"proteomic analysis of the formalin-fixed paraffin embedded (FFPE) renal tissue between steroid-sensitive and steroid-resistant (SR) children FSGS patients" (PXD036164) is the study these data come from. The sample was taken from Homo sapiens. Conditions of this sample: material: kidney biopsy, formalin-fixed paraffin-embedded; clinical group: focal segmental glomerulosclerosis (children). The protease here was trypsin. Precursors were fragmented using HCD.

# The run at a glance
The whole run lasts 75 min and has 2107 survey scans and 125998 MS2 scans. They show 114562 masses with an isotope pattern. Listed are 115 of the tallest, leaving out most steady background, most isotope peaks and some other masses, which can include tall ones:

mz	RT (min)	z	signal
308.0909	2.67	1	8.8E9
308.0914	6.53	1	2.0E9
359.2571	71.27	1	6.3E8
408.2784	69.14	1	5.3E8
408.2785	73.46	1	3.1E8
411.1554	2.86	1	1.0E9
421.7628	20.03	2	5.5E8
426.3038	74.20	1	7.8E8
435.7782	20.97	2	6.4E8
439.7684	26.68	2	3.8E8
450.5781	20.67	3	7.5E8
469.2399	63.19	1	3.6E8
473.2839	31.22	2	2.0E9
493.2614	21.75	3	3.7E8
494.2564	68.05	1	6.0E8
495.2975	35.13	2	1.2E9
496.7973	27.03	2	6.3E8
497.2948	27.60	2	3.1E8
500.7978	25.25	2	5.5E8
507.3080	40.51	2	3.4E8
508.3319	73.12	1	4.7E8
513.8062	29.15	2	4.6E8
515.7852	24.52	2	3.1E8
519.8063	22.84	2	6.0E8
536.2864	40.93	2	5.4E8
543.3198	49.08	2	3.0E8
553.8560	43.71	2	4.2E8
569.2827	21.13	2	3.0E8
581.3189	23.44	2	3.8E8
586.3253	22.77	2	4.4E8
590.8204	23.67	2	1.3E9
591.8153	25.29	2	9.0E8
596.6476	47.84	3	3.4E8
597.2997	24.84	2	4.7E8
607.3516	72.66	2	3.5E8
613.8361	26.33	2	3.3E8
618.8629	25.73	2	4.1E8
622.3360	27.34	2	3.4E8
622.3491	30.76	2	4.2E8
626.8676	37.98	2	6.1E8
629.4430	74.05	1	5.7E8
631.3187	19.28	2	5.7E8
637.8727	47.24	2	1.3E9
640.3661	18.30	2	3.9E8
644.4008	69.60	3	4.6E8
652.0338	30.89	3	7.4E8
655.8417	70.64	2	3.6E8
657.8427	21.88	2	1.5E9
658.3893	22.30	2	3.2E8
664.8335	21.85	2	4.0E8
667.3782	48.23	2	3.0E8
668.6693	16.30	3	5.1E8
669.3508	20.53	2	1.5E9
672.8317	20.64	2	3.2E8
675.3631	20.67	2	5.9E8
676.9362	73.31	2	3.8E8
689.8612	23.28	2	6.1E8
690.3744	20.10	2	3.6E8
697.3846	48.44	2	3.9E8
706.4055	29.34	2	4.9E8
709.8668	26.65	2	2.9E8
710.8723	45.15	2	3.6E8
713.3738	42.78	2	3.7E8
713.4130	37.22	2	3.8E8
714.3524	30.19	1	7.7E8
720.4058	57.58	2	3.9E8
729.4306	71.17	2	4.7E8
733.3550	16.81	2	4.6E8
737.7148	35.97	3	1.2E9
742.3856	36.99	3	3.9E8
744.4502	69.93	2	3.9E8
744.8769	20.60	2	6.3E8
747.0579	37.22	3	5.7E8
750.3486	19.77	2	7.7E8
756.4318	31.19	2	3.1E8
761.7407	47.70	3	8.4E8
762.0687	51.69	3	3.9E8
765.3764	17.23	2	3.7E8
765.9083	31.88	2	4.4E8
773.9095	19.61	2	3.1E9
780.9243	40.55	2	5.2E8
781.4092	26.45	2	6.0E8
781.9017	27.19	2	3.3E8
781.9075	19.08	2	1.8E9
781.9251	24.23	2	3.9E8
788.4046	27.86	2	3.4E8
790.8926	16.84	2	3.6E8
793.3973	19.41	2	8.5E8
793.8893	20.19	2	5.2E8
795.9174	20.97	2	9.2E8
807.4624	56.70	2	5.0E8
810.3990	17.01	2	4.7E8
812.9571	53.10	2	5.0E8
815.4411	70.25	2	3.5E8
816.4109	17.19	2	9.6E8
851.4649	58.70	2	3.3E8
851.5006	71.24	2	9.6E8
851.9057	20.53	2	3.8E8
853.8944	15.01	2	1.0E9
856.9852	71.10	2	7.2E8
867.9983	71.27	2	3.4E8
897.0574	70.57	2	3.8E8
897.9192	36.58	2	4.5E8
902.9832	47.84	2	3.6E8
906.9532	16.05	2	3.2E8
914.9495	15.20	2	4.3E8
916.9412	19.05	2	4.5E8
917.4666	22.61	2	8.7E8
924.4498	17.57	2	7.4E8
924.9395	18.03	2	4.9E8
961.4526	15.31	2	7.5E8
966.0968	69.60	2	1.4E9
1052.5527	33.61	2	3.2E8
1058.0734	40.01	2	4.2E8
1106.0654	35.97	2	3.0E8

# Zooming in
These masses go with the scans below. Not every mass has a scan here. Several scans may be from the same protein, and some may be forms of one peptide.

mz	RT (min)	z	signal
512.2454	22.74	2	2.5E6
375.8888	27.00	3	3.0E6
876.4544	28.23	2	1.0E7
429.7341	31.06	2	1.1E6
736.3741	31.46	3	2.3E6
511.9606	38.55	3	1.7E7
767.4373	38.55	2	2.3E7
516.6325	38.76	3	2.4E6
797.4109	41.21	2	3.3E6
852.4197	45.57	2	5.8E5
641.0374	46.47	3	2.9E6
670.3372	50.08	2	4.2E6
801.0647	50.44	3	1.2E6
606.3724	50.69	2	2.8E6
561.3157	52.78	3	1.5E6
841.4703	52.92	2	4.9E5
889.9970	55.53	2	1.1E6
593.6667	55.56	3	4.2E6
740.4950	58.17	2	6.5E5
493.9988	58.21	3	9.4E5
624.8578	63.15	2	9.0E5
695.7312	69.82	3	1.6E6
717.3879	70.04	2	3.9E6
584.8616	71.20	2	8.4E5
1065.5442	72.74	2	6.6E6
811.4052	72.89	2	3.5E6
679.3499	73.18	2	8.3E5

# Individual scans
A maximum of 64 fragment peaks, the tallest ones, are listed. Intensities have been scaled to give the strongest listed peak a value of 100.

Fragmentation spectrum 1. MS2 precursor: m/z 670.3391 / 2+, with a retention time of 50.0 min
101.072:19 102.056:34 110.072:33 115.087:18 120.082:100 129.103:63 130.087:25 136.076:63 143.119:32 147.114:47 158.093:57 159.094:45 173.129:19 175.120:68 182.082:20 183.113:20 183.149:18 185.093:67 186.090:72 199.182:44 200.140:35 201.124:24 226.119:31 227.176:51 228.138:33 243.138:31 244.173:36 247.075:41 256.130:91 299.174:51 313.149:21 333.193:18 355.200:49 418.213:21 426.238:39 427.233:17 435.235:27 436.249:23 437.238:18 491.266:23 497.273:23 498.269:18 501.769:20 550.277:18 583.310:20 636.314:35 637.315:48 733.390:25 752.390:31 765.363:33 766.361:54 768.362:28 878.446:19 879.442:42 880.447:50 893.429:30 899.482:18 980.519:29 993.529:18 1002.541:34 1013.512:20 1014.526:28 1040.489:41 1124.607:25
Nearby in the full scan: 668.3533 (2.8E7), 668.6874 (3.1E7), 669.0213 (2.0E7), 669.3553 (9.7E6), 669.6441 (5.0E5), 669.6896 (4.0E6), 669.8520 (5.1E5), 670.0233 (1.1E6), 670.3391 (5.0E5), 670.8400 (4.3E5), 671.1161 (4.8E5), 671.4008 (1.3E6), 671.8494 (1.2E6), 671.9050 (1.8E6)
Ions assigned: 102.056 is imm(E) | 120.082 is imm(F) | 129.103 is y1-H2O | 130.087 is y1-NH3 | 147.114 is y1 | 158.093 is a2 | 159.094 is imm(W) | 186.090 is b2 | 299.174 is b3 | 333.193 is y2 | 491.266 is y4 | 733.390 is y6 | 893.429 is y7 | 1040.489 is y8
ID: NALFC(+57.02)LESAWK isolated at M+1 (90%)

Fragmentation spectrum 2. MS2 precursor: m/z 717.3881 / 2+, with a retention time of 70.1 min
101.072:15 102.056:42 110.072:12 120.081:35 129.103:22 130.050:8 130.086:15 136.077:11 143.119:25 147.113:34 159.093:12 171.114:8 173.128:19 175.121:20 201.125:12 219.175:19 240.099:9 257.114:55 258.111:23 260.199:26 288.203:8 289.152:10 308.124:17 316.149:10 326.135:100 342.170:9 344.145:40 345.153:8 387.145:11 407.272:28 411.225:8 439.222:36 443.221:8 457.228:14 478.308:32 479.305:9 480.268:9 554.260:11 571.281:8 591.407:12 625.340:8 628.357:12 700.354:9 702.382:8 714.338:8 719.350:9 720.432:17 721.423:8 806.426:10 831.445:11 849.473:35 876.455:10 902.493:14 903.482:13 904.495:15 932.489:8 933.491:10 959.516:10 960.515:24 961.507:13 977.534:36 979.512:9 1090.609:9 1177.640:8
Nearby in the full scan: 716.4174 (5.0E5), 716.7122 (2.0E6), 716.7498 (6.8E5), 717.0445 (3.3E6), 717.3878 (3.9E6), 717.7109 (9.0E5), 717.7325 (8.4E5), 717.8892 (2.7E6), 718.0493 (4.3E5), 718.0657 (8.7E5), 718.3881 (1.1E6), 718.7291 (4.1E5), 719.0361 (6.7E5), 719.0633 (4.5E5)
Ions assigned: 101.072 is imm(Q) | 102.056 is imm(E) | 120.081 is imm(F) | 129.103 is y1-H2O | 130.086 is y1-NH3 | 147.113 is y1 | 173.128 is SL-CO internal | 201.125 is SL internal | 240.099 is QE-H2O internal | 257.114 is b2 | 258.111 is QE internal | 260.199 is y2 | 316.149 is a3 | 326.135 is b3-H2O | 344.145 is b3 | 407.272 is y3 | 439.222 is b4-H2O | 457.228 is b4 | 478.308 is y4 | 480.268 is y8-H2O++ | 714.338 is b6 | 720.432 is y6 | 831.445 is y7-H2O | 849.473 is y7 | 959.516 is y8-H2O | 960.515 is y8-NH3 | 977.534 is y8 | 1090.609 is y9 | 1177.640 is y10
ID: (+27.99)-VESLQEEIAFLK (90%)

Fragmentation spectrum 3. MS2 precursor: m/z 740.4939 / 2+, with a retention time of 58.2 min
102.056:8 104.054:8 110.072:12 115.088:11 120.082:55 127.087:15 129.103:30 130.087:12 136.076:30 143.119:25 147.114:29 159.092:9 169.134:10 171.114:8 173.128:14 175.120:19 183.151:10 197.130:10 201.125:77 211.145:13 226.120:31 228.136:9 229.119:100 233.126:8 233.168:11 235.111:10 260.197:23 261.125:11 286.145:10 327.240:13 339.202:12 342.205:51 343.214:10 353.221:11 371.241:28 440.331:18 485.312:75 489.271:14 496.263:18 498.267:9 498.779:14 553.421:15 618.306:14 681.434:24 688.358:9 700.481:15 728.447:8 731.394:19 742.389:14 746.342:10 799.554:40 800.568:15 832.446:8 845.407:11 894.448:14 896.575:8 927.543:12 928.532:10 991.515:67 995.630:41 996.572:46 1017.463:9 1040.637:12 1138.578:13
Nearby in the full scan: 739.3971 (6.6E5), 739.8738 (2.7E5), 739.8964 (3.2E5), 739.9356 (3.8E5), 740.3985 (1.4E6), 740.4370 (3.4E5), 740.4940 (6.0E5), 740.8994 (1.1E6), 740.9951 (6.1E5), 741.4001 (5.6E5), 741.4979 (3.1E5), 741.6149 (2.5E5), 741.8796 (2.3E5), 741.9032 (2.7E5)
Ions assigned: 120.082 is imm(F) | 129.103 is y1-H2O | 130.087 is y1-NH3 | 147.114 is y1 | 197.130 is b2-NH3 | 260.197 is y2 | 327.240 is b3 | 339.202 is PQL internal | 440.331 is b4 | 485.312 is y4 | 553.421 is b5 | 681.434 is y6 | 700.481 is b6 | 799.554 is b7 | 1040.637 is y9
ID: K(+14.02)AIIIFVPVPQLK (90%)

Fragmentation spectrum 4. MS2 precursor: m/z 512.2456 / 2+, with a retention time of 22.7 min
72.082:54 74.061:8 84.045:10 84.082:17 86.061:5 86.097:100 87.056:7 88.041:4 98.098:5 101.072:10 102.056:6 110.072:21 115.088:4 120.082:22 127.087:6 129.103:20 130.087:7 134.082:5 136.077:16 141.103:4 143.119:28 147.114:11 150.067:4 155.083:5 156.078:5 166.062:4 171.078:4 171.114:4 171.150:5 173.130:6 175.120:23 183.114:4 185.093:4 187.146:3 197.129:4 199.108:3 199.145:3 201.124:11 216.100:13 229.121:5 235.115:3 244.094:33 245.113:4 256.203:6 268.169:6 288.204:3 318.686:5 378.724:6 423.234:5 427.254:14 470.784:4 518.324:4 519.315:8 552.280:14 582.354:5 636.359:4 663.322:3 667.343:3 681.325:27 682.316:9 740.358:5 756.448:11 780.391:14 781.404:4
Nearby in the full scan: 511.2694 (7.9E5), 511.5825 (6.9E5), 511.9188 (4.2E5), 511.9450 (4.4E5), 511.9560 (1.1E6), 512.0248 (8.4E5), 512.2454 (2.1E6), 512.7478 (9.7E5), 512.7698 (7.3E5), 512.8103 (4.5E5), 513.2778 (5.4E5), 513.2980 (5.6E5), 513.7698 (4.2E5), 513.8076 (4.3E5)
Ions assigned: 72.082 is imm(V) | 74.061 is imm(T) | 84.045 is imm(E-H2O) | 88.041 is a1 | 102.056 is imm(E) | 120.082 is imm(F) | 175.120 is y1 | 216.100 is a3 | 244.094 is b3 | 423.234 is y3 | 552.280 is y4 | 681.325 is y5 | 780.391 is y6
ID: (+27.99)-SGAVEETFR (80%)

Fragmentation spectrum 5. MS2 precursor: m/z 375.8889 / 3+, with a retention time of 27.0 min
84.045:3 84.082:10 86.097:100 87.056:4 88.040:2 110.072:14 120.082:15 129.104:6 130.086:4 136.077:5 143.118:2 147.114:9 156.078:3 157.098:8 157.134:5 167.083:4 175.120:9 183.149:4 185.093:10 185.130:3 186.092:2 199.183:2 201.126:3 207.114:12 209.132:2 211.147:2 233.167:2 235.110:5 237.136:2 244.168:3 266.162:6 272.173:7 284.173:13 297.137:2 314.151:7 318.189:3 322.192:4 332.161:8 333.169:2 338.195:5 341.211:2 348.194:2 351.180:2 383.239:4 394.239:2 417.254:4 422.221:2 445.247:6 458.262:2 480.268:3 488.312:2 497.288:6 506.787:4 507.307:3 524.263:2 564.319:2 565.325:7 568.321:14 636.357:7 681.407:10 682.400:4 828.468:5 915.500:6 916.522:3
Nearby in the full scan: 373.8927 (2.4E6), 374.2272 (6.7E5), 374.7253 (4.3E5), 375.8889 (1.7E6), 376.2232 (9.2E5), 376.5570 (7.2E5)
Ions assigned: 84.082 is imm(K-NH3) | 86.097 is imm(L/I) | 87.056 is imm(N) | 110.072 is imm(H) | 120.082 is imm(F) | 129.104 is y1-H2O | 130.086 is y1-NH3 | 147.114 is y1 | 157.098 is PS-CO internal | 157.134 is LA-CO internal | 167.083 is PS-H2O internal | 183.149 is a2 | 185.093 is PS internal | 185.130 is LA internal | 207.114 is SF-CO internal | 211.147 is b2 | 235.110 is SF internal | 237.136 is VH internal | 266.162 is y2-H2O | 284.173 is y2 | 314.151 is PSF-H2O internal | 332.161 is PSF internal | 338.195 is y9+++ | 341.211 is y6++ | 348.194 is SFL internal | 351.180 is NVH internal | 383.239 is y3 | 417.254 is a4 | 445.247 is b4 | 458.262 is y8++ | 480.268 is y4-NH3 | 497.288 is y4 | 506.787 is y9++ | 568.321 is y5 | 681.407 is y6 | 828.468 is y7 | 915.500 is y8
ID: LPSFLANVHK (99%)

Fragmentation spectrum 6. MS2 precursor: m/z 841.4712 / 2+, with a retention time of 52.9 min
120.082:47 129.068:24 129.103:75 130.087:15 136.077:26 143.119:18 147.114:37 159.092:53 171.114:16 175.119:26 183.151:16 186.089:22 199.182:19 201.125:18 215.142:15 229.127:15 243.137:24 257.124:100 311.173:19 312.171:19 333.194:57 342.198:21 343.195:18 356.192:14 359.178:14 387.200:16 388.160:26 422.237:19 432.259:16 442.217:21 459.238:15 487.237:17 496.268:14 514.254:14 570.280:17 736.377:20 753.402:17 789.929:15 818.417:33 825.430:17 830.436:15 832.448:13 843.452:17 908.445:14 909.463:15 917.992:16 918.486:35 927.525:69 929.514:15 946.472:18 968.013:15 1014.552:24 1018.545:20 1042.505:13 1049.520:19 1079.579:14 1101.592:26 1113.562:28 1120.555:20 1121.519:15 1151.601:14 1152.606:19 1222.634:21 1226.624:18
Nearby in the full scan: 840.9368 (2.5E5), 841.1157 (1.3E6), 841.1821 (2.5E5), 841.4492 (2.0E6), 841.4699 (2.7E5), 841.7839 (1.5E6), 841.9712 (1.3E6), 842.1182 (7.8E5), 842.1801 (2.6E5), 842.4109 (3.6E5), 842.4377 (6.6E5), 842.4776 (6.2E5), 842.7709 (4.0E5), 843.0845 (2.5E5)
Ions assigned: 120.082 is imm(F) | 129.103 is y1-H2O | 130.087 is y1-NH3 | 136.077 is imm(Y) | 147.114 is y1 | 343.195 is b3 | 422.237 is y3 | 832.448 is precursor-H2O++ | 909.463 is y8-H2O | 1042.505 is y9 | 1113.562 is y10 | 1226.624 is y11
ID: KVDIIADAAYSIFQK (60%)

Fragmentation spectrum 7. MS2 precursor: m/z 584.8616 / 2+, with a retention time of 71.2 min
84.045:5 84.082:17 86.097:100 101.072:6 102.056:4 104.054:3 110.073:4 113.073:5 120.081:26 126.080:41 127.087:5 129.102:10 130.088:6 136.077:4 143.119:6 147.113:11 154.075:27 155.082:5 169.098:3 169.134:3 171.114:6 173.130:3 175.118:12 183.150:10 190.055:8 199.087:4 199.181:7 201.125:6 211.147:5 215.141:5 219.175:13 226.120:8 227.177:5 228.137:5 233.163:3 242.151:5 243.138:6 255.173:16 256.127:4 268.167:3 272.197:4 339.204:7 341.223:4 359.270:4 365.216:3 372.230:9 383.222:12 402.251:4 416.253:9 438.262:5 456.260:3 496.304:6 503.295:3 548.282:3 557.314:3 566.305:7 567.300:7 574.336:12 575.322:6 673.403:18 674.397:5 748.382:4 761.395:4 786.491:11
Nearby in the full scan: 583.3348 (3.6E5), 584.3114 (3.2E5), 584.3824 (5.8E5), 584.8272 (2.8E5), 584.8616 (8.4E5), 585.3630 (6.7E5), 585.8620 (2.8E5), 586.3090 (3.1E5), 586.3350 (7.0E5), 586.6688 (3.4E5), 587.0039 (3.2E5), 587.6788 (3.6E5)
Ions assigned: 84.045 is imm(Q-NH3) | 86.097 is imm(L/I) | 101.072 is imm(Q) | 175.118 is y1 | 227.177 is a2 | 228.137 is GAV internal | 255.173 is b2 | 365.216 is b3-H2O | 383.222 is b3 | 402.251 is y4 | 496.304 is b4 | 503.295 is y5 | 557.314 is y6-NH3 | 574.336 is y6 | 673.403 is y7 | 786.491 is y8
ID: (+27.99)-ILQLVATGAVR (85%)

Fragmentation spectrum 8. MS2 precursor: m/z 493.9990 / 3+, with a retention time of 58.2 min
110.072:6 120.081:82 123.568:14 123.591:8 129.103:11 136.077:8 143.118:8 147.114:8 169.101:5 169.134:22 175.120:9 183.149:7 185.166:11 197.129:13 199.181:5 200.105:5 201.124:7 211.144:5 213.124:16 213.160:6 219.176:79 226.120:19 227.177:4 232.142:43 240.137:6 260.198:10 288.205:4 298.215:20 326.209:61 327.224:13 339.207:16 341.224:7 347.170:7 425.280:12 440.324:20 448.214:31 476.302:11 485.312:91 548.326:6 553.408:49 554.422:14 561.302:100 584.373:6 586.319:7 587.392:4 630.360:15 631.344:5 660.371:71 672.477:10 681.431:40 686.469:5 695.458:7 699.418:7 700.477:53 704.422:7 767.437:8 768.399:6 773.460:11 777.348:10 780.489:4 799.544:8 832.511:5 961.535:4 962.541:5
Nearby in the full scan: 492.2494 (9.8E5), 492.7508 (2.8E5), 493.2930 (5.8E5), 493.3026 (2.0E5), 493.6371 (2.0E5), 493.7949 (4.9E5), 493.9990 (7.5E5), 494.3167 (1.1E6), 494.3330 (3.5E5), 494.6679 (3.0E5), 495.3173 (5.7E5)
The same neutral mass as scan 3, in a different charge state and at about the same time. Recurring here: scan 3's b4, b5, b6, b7, y1, y2, y4 and y6.
Ions assigned: 120.081 is imm(F) | 129.103 is y1-H2O | 147.114 is y1 | 197.129 is b2-NH3 | 260.198 is y2 | 298.215 is AII internal | 341.224 is y6++ | 440.324 is b4 | 485.312 is y4 | 553.408 is b5 | 584.373 is y5 | 681.431 is y6 | 700.477 is b6 | 780.489 is y7 | 799.544 is b7
ID: K(+14.02)AIIIFVPVPQLK (90%)

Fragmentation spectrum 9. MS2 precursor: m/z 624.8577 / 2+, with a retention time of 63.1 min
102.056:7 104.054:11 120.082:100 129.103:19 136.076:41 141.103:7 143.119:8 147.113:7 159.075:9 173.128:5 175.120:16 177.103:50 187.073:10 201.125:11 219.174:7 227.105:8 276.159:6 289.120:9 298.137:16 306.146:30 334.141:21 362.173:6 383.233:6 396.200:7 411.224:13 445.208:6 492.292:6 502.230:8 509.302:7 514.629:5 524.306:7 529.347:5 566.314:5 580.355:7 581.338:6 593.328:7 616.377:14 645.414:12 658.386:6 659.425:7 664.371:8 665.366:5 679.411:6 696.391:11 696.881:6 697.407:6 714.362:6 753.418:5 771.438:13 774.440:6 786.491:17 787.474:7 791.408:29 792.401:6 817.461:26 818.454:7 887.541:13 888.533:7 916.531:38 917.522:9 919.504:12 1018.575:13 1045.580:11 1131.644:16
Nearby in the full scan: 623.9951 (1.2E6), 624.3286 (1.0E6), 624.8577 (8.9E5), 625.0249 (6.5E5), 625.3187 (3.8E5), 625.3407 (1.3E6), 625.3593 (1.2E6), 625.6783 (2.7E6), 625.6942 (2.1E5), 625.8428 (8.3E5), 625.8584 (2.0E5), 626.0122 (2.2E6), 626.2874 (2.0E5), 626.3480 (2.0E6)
Ions assigned: 136.076 is imm(Y) | 175.120 is y1 | 362.173 is b3 | 445.208 is b4-H2O | 502.230 is b5-H2O | 529.347 is y5 | 616.377 is y6 | 786.491 is y8 | 791.408 is b8 | 887.541 is y9
ID: (+27.99)-GIYTGLSAGLLR (85%)

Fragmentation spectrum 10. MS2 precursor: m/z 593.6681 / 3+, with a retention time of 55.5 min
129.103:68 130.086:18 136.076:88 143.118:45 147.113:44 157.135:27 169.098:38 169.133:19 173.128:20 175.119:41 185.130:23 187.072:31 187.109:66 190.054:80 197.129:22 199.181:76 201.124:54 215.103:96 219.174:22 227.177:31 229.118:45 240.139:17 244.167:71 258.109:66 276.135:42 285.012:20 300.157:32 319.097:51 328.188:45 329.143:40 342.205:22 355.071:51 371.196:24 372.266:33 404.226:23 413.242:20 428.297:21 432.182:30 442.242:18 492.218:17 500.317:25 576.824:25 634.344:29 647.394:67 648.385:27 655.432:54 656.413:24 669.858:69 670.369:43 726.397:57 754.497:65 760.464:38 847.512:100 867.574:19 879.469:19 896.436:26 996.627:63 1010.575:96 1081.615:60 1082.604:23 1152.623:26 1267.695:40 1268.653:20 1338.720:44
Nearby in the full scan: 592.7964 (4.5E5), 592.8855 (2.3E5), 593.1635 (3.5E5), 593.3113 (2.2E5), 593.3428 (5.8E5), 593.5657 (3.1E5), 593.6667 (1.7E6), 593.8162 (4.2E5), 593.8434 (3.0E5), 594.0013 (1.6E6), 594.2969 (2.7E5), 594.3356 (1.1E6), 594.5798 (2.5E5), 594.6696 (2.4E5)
Ions assigned: 129.103 is y1-H2O | 130.086 is y1-NH3 | 136.076 is imm(Y) | 147.113 is y1 | 157.135 is IA-CO internal | 173.128 is SI-CO internal | 185.130 is IA internal | 187.072 is AD internal | 187.109 is a2 | 199.181 is II-CO internal | 201.124 is SI internal | 215.103 is b2 | 227.177 is II internal | 229.118 is DI internal | 244.167 is y2 | 258.109 is ADA internal | 276.135 is FQ internal | 300.157 is IAD internal | 328.188 is b3 | 342.205 is DII internal | 371.196 is IADA internal | 372.266 is y3 | 413.242 is DIIA internal | 500.317 is y4 | 576.824 is y10++ | 634.344 is y11++ | 647.394 is y5 | 669.858 is y12++ | 726.397 is y13++ | 760.464 is y6 | 847.512 is y7 | 1010.575 is y8 | 1081.615 is y9 | 1152.623 is y10 | 1338.720 is y12
ID: VDIIADAAYSIFQKPK (99%)

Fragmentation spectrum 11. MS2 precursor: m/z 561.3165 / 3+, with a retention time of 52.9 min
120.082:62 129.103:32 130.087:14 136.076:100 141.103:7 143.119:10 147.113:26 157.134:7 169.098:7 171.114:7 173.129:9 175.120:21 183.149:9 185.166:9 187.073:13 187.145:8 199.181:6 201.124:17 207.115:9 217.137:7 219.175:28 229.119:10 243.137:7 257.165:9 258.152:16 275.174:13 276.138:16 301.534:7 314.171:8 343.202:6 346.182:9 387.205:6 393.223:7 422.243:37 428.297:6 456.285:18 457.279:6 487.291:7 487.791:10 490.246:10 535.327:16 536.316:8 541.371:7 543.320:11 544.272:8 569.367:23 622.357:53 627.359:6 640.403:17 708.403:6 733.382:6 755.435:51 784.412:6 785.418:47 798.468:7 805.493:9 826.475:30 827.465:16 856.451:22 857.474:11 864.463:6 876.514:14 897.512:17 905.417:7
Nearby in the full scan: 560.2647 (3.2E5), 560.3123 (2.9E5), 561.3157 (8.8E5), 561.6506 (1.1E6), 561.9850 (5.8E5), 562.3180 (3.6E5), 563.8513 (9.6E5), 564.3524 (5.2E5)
Ions assigned: 120.082 is imm(F) | 129.103 is y1-H2O | 130.087 is y1-NH3 | 136.076 is imm(Y) | 147.113 is y1 | 173.129 is SI-CO internal | 187.073 is AD internal | 201.124 is SI internal | 229.119 is DI internal | 257.165 is y2-H2O | 275.174 is y2 | 276.138 is FQ internal | 343.202 is b3 | 393.223 is y6++ | 422.243 is y3 | 456.285 is b4 | 535.327 is y4 | 541.371 is a5 | 569.367 is b5 | 622.357 is y5 | 640.403 is b6 | 755.435 is b7 | 785.418 is y6 | 826.475 is b8 | 856.451 is y7 | 897.512 is b9
ID: KVDIIADAAYSIFQK (99%)

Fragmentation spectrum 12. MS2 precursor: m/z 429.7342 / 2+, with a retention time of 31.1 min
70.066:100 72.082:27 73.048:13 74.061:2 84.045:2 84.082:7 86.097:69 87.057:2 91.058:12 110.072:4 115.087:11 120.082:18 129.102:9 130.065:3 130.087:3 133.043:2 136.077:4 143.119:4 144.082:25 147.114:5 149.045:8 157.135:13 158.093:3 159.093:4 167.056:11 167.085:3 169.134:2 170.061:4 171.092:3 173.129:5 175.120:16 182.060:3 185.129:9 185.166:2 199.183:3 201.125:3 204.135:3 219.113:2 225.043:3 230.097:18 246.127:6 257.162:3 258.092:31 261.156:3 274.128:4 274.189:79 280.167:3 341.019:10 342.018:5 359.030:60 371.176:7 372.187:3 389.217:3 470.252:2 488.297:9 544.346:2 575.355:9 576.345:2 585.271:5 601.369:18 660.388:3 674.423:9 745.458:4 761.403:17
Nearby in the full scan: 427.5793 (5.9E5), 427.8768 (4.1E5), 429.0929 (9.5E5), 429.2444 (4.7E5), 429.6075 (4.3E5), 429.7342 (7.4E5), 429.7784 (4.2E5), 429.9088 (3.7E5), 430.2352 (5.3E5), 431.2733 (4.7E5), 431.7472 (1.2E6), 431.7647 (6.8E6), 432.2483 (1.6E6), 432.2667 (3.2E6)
Ions assigned: 70.066 is imm(P) | 72.082 is imm(V) | 86.097 is imm(L/I) | 133.043 is imm(C(cam)) | 158.093 is y1-NH3 | 175.120 is y1 | 230.097 is a2 | 257.162 is y2-NH3 | 258.092 is b2 | 274.189 is y2 | 371.176 is b3 | 372.187 is y3-NH3 | 389.217 is y3 | 585.271 is b5 | 601.369 is y5 | 761.403 is y6
ID: PC(+57.02)IVDVR (99%)

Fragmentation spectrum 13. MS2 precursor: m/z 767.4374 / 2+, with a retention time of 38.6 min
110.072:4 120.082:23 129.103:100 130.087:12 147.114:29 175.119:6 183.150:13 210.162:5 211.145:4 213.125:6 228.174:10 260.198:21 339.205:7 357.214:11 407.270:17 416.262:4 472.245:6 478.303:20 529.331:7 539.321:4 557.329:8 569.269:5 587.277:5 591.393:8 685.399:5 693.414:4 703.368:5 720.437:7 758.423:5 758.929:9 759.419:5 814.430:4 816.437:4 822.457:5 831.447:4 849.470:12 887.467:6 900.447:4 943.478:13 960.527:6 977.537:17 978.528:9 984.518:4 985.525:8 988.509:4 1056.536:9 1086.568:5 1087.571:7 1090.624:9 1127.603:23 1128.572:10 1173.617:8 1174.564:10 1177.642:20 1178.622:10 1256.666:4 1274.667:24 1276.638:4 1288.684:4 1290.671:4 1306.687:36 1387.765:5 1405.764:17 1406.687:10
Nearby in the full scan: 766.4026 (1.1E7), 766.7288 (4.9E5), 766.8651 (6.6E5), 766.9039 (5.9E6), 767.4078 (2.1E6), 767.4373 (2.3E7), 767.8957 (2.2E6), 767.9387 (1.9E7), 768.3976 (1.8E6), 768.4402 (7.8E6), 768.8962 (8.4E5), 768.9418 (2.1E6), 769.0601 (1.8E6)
Relative to scan 2, this peptide measures about 100.10 Da heavier. Recurring here: scan 2's y2, y3, y4, y6, y7, y8, y9 and y10. Shifted by that mass: scan 2's b2 to 357.214 (b3 here), b4 to 557.329 (b5 here), b6 to 814.430 (b7 here).
Ions assigned: 120.082 is imm(F) | 129.103 is y1-H2O | 130.087 is y1-NH3 | 147.114 is y1 | 210.162 is b2-H2O | 211.145 is b2-NH3 | 228.174 is b2 | 260.198 is y2 | 339.205 is b3-H2O | 357.214 is b3 | 407.270 is y3 | 472.245 is b8++ | 478.303 is y4 | 539.321 is b5-H2O | 557.329 is b5 | 591.393 is y5 | 685.399 is b6 | 703.368 is y12++ | 720.437 is y6 | 758.423 is precursor-H2O++ | 758.929 is precursor-NH3++ | 814.430 is b7 | 831.447 is y7-H2O | 849.470 is y7 | 943.478 is b8 | 960.527 is y8-NH3 | 977.537 is y8 | 1090.624 is y9 | 1127.603 is b10 | 1177.642 is y10 | 1256.666 is b11-H2O | 1274.667 is b11 | 1288.684 is y11-H2O | 1306.687 is y11 | 1387.765 is b12 | 1405.764 is y12
ID: KVESLQEEIAFLK (99%)

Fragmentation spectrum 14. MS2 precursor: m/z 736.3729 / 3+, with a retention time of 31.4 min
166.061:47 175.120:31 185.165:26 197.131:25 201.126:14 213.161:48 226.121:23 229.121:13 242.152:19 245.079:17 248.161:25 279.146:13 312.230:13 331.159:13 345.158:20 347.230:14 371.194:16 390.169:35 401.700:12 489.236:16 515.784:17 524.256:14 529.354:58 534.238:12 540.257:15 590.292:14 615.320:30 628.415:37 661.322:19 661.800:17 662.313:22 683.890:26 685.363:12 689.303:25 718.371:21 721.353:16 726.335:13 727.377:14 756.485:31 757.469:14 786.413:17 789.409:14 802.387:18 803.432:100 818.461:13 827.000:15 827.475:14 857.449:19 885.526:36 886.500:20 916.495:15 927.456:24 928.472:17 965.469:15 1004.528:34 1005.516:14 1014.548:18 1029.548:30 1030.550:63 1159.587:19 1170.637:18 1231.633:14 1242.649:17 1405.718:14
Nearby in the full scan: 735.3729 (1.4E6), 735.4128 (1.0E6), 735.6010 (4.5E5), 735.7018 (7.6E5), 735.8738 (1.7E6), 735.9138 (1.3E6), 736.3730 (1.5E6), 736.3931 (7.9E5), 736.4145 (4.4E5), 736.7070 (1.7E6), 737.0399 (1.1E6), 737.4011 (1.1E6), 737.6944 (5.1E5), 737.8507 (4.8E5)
Ions assigned: 166.061 is b1 | 175.120 is y1 | 242.152 is GLA internal | 279.146 is b2 | 345.158 is b6++ | 401.700 is b7++ | 529.354 is y5 | 534.238 is b5-H2O | 540.257 is b9++ | 628.415 is y6 | 661.800 is b11++ | 689.303 is b6 | 756.485 is y7 | 802.387 is b7 | 885.526 is y8 | 965.469 is b8 | 1014.548 is y9 | 1242.649 is y11 | 1405.718 is y12
ID: (+27.99)-HIDSAHLYNNEEQVGLAIR (80%)

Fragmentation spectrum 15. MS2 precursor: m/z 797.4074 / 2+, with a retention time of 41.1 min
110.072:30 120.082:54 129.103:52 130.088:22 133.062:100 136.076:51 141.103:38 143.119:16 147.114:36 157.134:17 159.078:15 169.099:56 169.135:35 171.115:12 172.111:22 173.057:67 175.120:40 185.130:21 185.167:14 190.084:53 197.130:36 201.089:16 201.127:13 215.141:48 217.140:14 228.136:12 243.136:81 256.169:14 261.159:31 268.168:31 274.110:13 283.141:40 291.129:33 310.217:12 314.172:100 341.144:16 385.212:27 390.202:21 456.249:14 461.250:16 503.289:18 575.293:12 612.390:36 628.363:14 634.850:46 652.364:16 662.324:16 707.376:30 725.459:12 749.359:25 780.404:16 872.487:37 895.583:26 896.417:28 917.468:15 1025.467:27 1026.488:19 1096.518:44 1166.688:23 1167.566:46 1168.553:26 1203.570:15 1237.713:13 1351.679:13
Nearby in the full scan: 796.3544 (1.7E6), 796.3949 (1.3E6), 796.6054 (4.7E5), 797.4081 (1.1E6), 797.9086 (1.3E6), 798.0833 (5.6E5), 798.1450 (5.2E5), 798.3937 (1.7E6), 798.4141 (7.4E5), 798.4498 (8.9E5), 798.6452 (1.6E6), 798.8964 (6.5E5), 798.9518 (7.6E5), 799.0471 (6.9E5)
Ions assigned: 120.082 is imm(F) | 129.103 is y1-H2O | 130.088 is y1-NH3 | 147.114 is y1 | 215.141 is a2 | 243.136 is b2 | 314.172 is b3 | 461.250 is y3 | 575.293 is y4 | 662.324 is y5 | 749.359 is y6 | 896.417 is y7 | 1025.467 is y8 | 1096.518 is y9 | 1351.679 is y12
ID: LEALAAEFSSNWQK (99%)

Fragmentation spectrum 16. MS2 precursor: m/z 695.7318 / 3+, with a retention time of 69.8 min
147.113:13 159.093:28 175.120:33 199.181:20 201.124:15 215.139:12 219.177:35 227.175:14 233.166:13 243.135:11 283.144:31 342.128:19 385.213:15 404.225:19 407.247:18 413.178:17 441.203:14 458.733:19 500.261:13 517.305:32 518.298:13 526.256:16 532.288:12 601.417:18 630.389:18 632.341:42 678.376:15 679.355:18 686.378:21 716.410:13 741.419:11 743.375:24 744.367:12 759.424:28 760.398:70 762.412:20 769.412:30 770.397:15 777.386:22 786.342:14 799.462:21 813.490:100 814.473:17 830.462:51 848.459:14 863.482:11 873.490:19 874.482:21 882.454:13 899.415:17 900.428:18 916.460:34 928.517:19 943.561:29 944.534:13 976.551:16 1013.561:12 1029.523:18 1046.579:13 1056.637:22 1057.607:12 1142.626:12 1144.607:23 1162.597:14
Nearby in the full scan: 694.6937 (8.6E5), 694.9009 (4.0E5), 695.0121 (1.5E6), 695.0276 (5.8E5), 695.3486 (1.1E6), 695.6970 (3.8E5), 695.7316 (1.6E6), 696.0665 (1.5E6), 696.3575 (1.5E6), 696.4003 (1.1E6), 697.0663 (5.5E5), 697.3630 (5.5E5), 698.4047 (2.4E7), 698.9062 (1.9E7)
Ions assigned: 147.113 is y1 | 233.166 is a2 | 458.733 is b7++ | 500.261 is b4-H2O | 517.305 is y4 | 630.389 is y5 | 741.419 is y6-H2O | 759.424 is y6 | 830.462 is y7 | 899.415 is b7-NH3 | 916.460 is b7 | 943.561 is y8 | 1029.523 is b8 | 1056.637 is y9 | 1142.626 is b9
ID: FLEQQNK(+27.99)ILLAELEQLK (65%) / (+27.99)-FLEQQNKILLAELEQLK (25%)

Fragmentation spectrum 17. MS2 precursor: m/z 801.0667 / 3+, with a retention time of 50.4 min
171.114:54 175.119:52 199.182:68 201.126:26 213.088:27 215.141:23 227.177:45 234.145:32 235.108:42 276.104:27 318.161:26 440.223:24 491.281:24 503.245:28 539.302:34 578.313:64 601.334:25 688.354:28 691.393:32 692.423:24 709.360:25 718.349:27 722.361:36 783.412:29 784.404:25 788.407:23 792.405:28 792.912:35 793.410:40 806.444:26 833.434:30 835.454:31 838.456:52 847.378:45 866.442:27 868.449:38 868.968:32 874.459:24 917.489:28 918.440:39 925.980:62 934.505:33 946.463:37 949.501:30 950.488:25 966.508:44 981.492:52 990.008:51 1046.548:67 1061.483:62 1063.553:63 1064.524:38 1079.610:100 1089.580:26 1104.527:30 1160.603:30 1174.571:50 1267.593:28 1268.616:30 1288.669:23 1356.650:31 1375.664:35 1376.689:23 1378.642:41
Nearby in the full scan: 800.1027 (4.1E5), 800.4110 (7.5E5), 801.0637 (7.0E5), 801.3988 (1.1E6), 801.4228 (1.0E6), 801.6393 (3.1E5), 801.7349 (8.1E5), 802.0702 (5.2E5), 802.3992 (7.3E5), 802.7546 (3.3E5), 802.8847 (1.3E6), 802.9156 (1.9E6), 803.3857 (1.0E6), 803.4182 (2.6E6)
Ions assigned: none
ID: unassigned

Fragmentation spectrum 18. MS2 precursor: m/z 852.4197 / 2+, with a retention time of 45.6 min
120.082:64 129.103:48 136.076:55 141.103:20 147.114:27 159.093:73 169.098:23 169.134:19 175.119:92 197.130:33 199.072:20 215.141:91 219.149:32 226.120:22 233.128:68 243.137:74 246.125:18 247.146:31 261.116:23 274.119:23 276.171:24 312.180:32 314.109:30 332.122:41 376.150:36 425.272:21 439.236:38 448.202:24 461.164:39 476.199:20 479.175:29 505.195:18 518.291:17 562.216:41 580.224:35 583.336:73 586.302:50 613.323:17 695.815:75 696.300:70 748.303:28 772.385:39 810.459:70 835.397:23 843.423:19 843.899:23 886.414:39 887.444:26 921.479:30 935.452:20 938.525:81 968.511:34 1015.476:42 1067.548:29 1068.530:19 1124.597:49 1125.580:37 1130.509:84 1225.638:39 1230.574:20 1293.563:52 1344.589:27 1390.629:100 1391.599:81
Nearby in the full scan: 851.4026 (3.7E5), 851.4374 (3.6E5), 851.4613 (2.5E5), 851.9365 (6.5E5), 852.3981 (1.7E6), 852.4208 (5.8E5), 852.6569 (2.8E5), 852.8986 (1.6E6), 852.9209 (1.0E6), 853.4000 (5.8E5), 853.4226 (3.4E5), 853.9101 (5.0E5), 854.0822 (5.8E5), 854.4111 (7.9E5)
Ions assigned: 120.082 is imm(F) | 159.093 is imm(W) | 175.119 is y1 | 312.180 is y2 | 332.122 is b3-H2O | 461.164 is b4-H2O | 479.175 is b4 | 562.216 is b5-H2O | 580.224 is b5 | 583.336 is y5 | 613.323 is y10++ | 748.303 is b6-H2O | 810.459 is y7 | 843.899 is precursor-NH3++ | 921.479 is y8-NH3 | 938.525 is y8 | 1124.597 is y9 | 1225.638 is y10
ID: (+27.99)-FSSETWQNLGTLHR (90%)

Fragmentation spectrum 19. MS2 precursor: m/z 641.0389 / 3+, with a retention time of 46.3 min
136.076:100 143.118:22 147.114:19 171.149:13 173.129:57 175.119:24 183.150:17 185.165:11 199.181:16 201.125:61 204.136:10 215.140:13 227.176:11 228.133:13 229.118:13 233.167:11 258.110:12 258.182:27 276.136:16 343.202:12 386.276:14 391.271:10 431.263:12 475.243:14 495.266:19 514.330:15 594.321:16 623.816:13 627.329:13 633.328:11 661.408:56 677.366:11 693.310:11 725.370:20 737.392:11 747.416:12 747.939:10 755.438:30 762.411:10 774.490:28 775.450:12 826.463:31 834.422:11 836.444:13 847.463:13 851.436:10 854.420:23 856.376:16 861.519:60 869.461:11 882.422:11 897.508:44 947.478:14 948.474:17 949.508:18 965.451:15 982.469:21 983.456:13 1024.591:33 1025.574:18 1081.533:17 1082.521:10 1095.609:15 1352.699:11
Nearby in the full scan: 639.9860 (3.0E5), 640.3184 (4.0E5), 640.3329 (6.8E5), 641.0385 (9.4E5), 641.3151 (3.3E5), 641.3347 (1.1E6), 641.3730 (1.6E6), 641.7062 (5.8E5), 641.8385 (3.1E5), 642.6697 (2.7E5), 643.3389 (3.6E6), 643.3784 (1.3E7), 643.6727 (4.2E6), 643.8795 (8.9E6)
Relative to scan 11, the neutral mass is about 239.17 Da heavier. Shared peaks include that scan's b3, b7, b8 and b9. Moved by the same mass: scan 11's y1 to 386.276 (y3 here), y2 to 514.330 (y4 here), y3 to 661.408 (y5 here), y4 to 774.490 (y6 here), y5 to 861.519 (y7 here).
Ions assigned: 136.076 is imm(Y) | 143.118 is y1-H2O | 258.110 is ADA internal | 258.182 is y2 | 343.202 is b3 | 386.276 is y3 | 431.263 is y7++ | 514.330 is y4 | 661.408 is y5 | 755.438 is b7 | 774.490 is y6 | 826.463 is b8 | 847.463 is y15++ | 861.519 is y7 | 897.508 is b9 | 1024.591 is y8 | 1095.609 is y9 | 1352.699 is y12
ID: KVDIIADAAYSIFQKPK(+14.02) (55%) / KVDIIADAAYSIFQK(+14.02)PK (15%)

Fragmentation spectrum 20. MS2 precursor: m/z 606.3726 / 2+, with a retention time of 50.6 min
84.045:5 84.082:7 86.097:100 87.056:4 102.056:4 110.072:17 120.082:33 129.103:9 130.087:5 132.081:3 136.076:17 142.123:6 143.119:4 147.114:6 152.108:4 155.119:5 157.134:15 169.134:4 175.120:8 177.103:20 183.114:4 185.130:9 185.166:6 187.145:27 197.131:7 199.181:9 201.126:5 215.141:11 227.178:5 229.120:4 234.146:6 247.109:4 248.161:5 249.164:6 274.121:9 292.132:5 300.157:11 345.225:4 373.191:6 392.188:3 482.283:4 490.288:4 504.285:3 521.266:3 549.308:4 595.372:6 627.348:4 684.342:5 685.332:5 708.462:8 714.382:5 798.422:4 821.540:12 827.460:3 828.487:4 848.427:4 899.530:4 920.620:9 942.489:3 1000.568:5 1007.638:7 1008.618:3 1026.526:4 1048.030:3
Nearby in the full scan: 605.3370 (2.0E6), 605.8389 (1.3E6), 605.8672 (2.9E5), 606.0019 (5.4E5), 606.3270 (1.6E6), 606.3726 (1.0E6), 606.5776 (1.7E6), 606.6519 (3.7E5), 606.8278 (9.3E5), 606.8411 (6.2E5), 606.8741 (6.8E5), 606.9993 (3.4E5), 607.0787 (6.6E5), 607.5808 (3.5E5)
Ions assigned: 86.097 is imm(L/I) | 110.072 is imm(H) | 120.082 is imm(F) | 175.120 is y1 | 177.103 is a1 | 199.181 is LL-CO internal | 227.178 is LL internal | 274.121 is b2-H2O | 292.132 is b2 | 345.225 is y3 | 373.191 is b3-H2O | 482.283 is y4 | 504.285 is b4 | 595.372 is y5 | 708.462 is y6 | 821.540 is y7 | 920.620 is y8 | 1007.638 is y9
ID: (+57.02)-FSVLLLHGIR (85%)

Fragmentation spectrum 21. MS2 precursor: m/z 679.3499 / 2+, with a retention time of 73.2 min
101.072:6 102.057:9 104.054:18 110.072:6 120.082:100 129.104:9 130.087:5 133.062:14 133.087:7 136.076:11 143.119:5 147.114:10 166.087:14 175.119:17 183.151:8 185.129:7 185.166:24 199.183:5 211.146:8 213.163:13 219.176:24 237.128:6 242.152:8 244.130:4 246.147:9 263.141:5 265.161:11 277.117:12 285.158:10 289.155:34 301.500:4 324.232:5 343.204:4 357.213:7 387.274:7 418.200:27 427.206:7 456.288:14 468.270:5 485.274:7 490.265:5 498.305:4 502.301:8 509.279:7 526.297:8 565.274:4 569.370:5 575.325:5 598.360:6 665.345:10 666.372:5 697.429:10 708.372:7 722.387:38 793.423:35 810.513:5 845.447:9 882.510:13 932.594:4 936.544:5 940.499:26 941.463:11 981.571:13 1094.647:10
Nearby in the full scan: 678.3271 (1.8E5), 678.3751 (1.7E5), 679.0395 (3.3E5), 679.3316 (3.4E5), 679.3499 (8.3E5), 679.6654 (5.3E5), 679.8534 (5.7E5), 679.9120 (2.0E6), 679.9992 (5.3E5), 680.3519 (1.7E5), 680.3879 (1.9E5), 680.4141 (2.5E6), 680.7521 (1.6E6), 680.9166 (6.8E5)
Ions assigned: 102.057 is imm(E) | 120.082 is imm(F) | 136.076 is imm(Y) | 175.119 is y1 | 185.166 is VL-CO internal | 213.163 is VL internal | 289.155 is b2 | 387.274 is y3 | 418.200 is b3 | 485.274 is y4-NH3 | 502.301 is y4 | 565.274 is b4 | 722.387 is y6 | 793.423 is y7 | 940.499 is y8
ID: (+27.99)-LFEFAGYDVLR (85%)

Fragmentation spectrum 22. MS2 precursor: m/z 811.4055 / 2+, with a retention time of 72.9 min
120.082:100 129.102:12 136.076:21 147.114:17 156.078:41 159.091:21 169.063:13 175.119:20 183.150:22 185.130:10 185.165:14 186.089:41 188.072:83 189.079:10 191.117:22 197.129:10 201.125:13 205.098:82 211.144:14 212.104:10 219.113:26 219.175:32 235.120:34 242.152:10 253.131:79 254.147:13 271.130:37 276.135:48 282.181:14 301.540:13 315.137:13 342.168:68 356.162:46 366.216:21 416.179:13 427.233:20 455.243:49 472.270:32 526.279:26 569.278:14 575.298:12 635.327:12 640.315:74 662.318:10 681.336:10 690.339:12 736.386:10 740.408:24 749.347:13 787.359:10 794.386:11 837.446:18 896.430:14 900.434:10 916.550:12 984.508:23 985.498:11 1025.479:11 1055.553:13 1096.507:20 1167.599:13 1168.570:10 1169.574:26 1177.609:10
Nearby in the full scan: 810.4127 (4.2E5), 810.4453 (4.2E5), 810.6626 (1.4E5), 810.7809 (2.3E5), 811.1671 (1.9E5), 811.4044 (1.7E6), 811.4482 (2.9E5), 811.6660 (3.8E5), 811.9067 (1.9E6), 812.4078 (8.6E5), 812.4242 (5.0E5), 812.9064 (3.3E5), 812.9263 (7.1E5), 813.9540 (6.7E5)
Against scan 15, the neutral mass is about 28.00 Da heavier. Shared peaks include scan 15's y1, y4, y5, y6, y7, y8 and y9. Moved by the same mass: that scan's b2 to 271.130, b3 to 342.168.
Ions assigned: 120.082 is imm(F) | 129.102 is y1-H2O | 147.114 is y1 | 159.091 is imm(W) | 271.130 is b2 | 342.168 is b3 | 455.243 is b4 | 526.279 is b5 | 575.298 is y4 | 662.318 is y5 | 749.347 is y6 | 896.430 is y7 | 1025.479 is y8 | 1096.507 is y9
ID: (+27.99)-LEALAAEFSSNWQK (90%)

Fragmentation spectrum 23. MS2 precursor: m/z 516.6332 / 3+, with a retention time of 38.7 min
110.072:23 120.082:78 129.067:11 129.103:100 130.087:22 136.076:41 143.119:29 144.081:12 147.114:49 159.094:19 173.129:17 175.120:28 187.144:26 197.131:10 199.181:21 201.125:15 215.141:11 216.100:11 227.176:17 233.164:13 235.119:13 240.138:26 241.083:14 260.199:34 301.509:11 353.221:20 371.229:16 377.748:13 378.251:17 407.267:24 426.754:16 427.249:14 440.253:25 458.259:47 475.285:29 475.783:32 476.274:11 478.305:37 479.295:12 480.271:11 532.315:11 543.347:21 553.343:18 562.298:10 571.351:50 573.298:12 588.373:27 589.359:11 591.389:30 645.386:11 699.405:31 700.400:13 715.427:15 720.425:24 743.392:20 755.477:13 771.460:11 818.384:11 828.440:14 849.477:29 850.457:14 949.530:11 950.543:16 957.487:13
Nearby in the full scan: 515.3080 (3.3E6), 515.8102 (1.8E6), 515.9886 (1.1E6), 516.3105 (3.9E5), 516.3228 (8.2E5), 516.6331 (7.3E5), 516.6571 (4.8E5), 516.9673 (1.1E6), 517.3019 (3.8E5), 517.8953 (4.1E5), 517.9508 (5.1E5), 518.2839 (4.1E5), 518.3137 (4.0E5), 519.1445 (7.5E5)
Relative to scan 13, the neutral mass is about 14.02 Da heavier. Shared peaks include scan 13's y1, y2, y3, y4, y5, y6 and y7. Moved by the same mass: that scan's b3 to 371.229, b5 to 571.351, b6 to 699.405, b7 to 828.440, b8 to 957.487.
Ions assigned: 120.082 is imm(F) | 129.103 is y1-H2O | 130.087 is y1-NH3 | 147.114 is y1 | 173.129 is SL-CO internal | 201.125 is SL internal | 260.199 is y2 | 353.221 is b3-H2O | 371.229 is b3 | 407.267 is y3 | 440.253 is b4-H2O | 458.259 is b4 | 478.305 is y4 | 480.271 is y8-H2O++ | 553.343 is b5-H2O | 562.298 is b10-H2O++ | 571.351 is b5 | 591.389 is y5 | 699.405 is b6 | 720.425 is y6 | 828.440 is b7 | 849.477 is y7 | 957.487 is b8
ID: K(+14.02)VESLQEEIAFLK (75%) / KVE(+14.02)SLQEEIAFLK (10%)

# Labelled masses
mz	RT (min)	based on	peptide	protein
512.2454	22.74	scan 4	(+27.99)-SGAVEETFR (uncertain)	HSDL2, if the peptide is right
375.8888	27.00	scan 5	LPSFLANVHK	GALK2
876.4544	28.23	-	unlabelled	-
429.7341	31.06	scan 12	PC(+57.02)IVDVR	HSDL2
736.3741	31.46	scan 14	(+27.99)-HIDSAHLYNNEEQVGLAIR (uncertain)	AKR1C3 (or a close relative), if the peptide is right
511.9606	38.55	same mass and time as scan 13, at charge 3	KVESLQEEIAFLK	VIM
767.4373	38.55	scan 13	KVESLQEEIAFLK	VIM
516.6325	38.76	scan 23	K(+14.02)VESLQEEIAFLK (site uncertain)	VIM
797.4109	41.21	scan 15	LEALAAEFSSNWQK	SUN2
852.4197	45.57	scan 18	(+27.99)-FSSETWQNLGTLHR	ABHD14B
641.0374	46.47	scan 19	KVDIIADAAYSIFQKPK(+14.02) (uncertain)	HSDL2, if the peptide is right
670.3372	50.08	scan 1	NALFC(+57.02)LESAWK isolated at M+1	A2M
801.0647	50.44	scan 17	unlabelled	-
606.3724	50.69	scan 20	(+57.02)-FSVLLLHGIR	ABHD14B
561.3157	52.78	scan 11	KVDIIADAAYSIFQK	HSDL2
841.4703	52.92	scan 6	KVDIIADAAYSIFQK (uncertain)	HSDL2, if the peptide is right
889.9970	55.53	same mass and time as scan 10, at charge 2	VDIIADAAYSIFQKPK	HSDL2
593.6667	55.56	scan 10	VDIIADAAYSIFQKPK	HSDL2
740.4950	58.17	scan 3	K(+14.02)AIIIFVPVPQLK	RPS7
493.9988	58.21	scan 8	K(+14.02)AIIIFVPVPQLK	RPS7
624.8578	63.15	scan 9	(+27.99)-GIYTGLSAGLLR	SLC25A11
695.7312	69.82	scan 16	FLEQQNK(+27.99)ILLAELEQLK (site uncertain)	VIM
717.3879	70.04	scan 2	(+27.99)-VESLQEEIAFLK	VIM
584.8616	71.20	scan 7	(+27.99)-ILQLVATGAVR	QARS1
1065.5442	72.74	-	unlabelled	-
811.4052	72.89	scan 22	(+27.99)-LEALAAEFSSNWQK	SUN2
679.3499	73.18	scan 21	(+27.99)-LFEFAGYDVLR	RARS1

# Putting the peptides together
- Scans 2, 13, 16 and 23: 3 peptides of Vimentin (VIM, P08670). These scans cover residues 123-139 and 223-235 of its 466 residues.
- Scans 10, 11 and 12: 3 peptides of Hydroxysteroid dehydrogenase-like protein 2 (HSDL2, Q6YN16). These scans cover residues 70-76 and 220-236 of its 418 residues. Scans 4, 6 and 19 may belong here too.
- Scans 18 and 20: 2 peptides of Putative protein-lysine deacylase ABHD14B (ABHD14B, Q96IU4). These scans cover residues 33-56 of its 210 residues.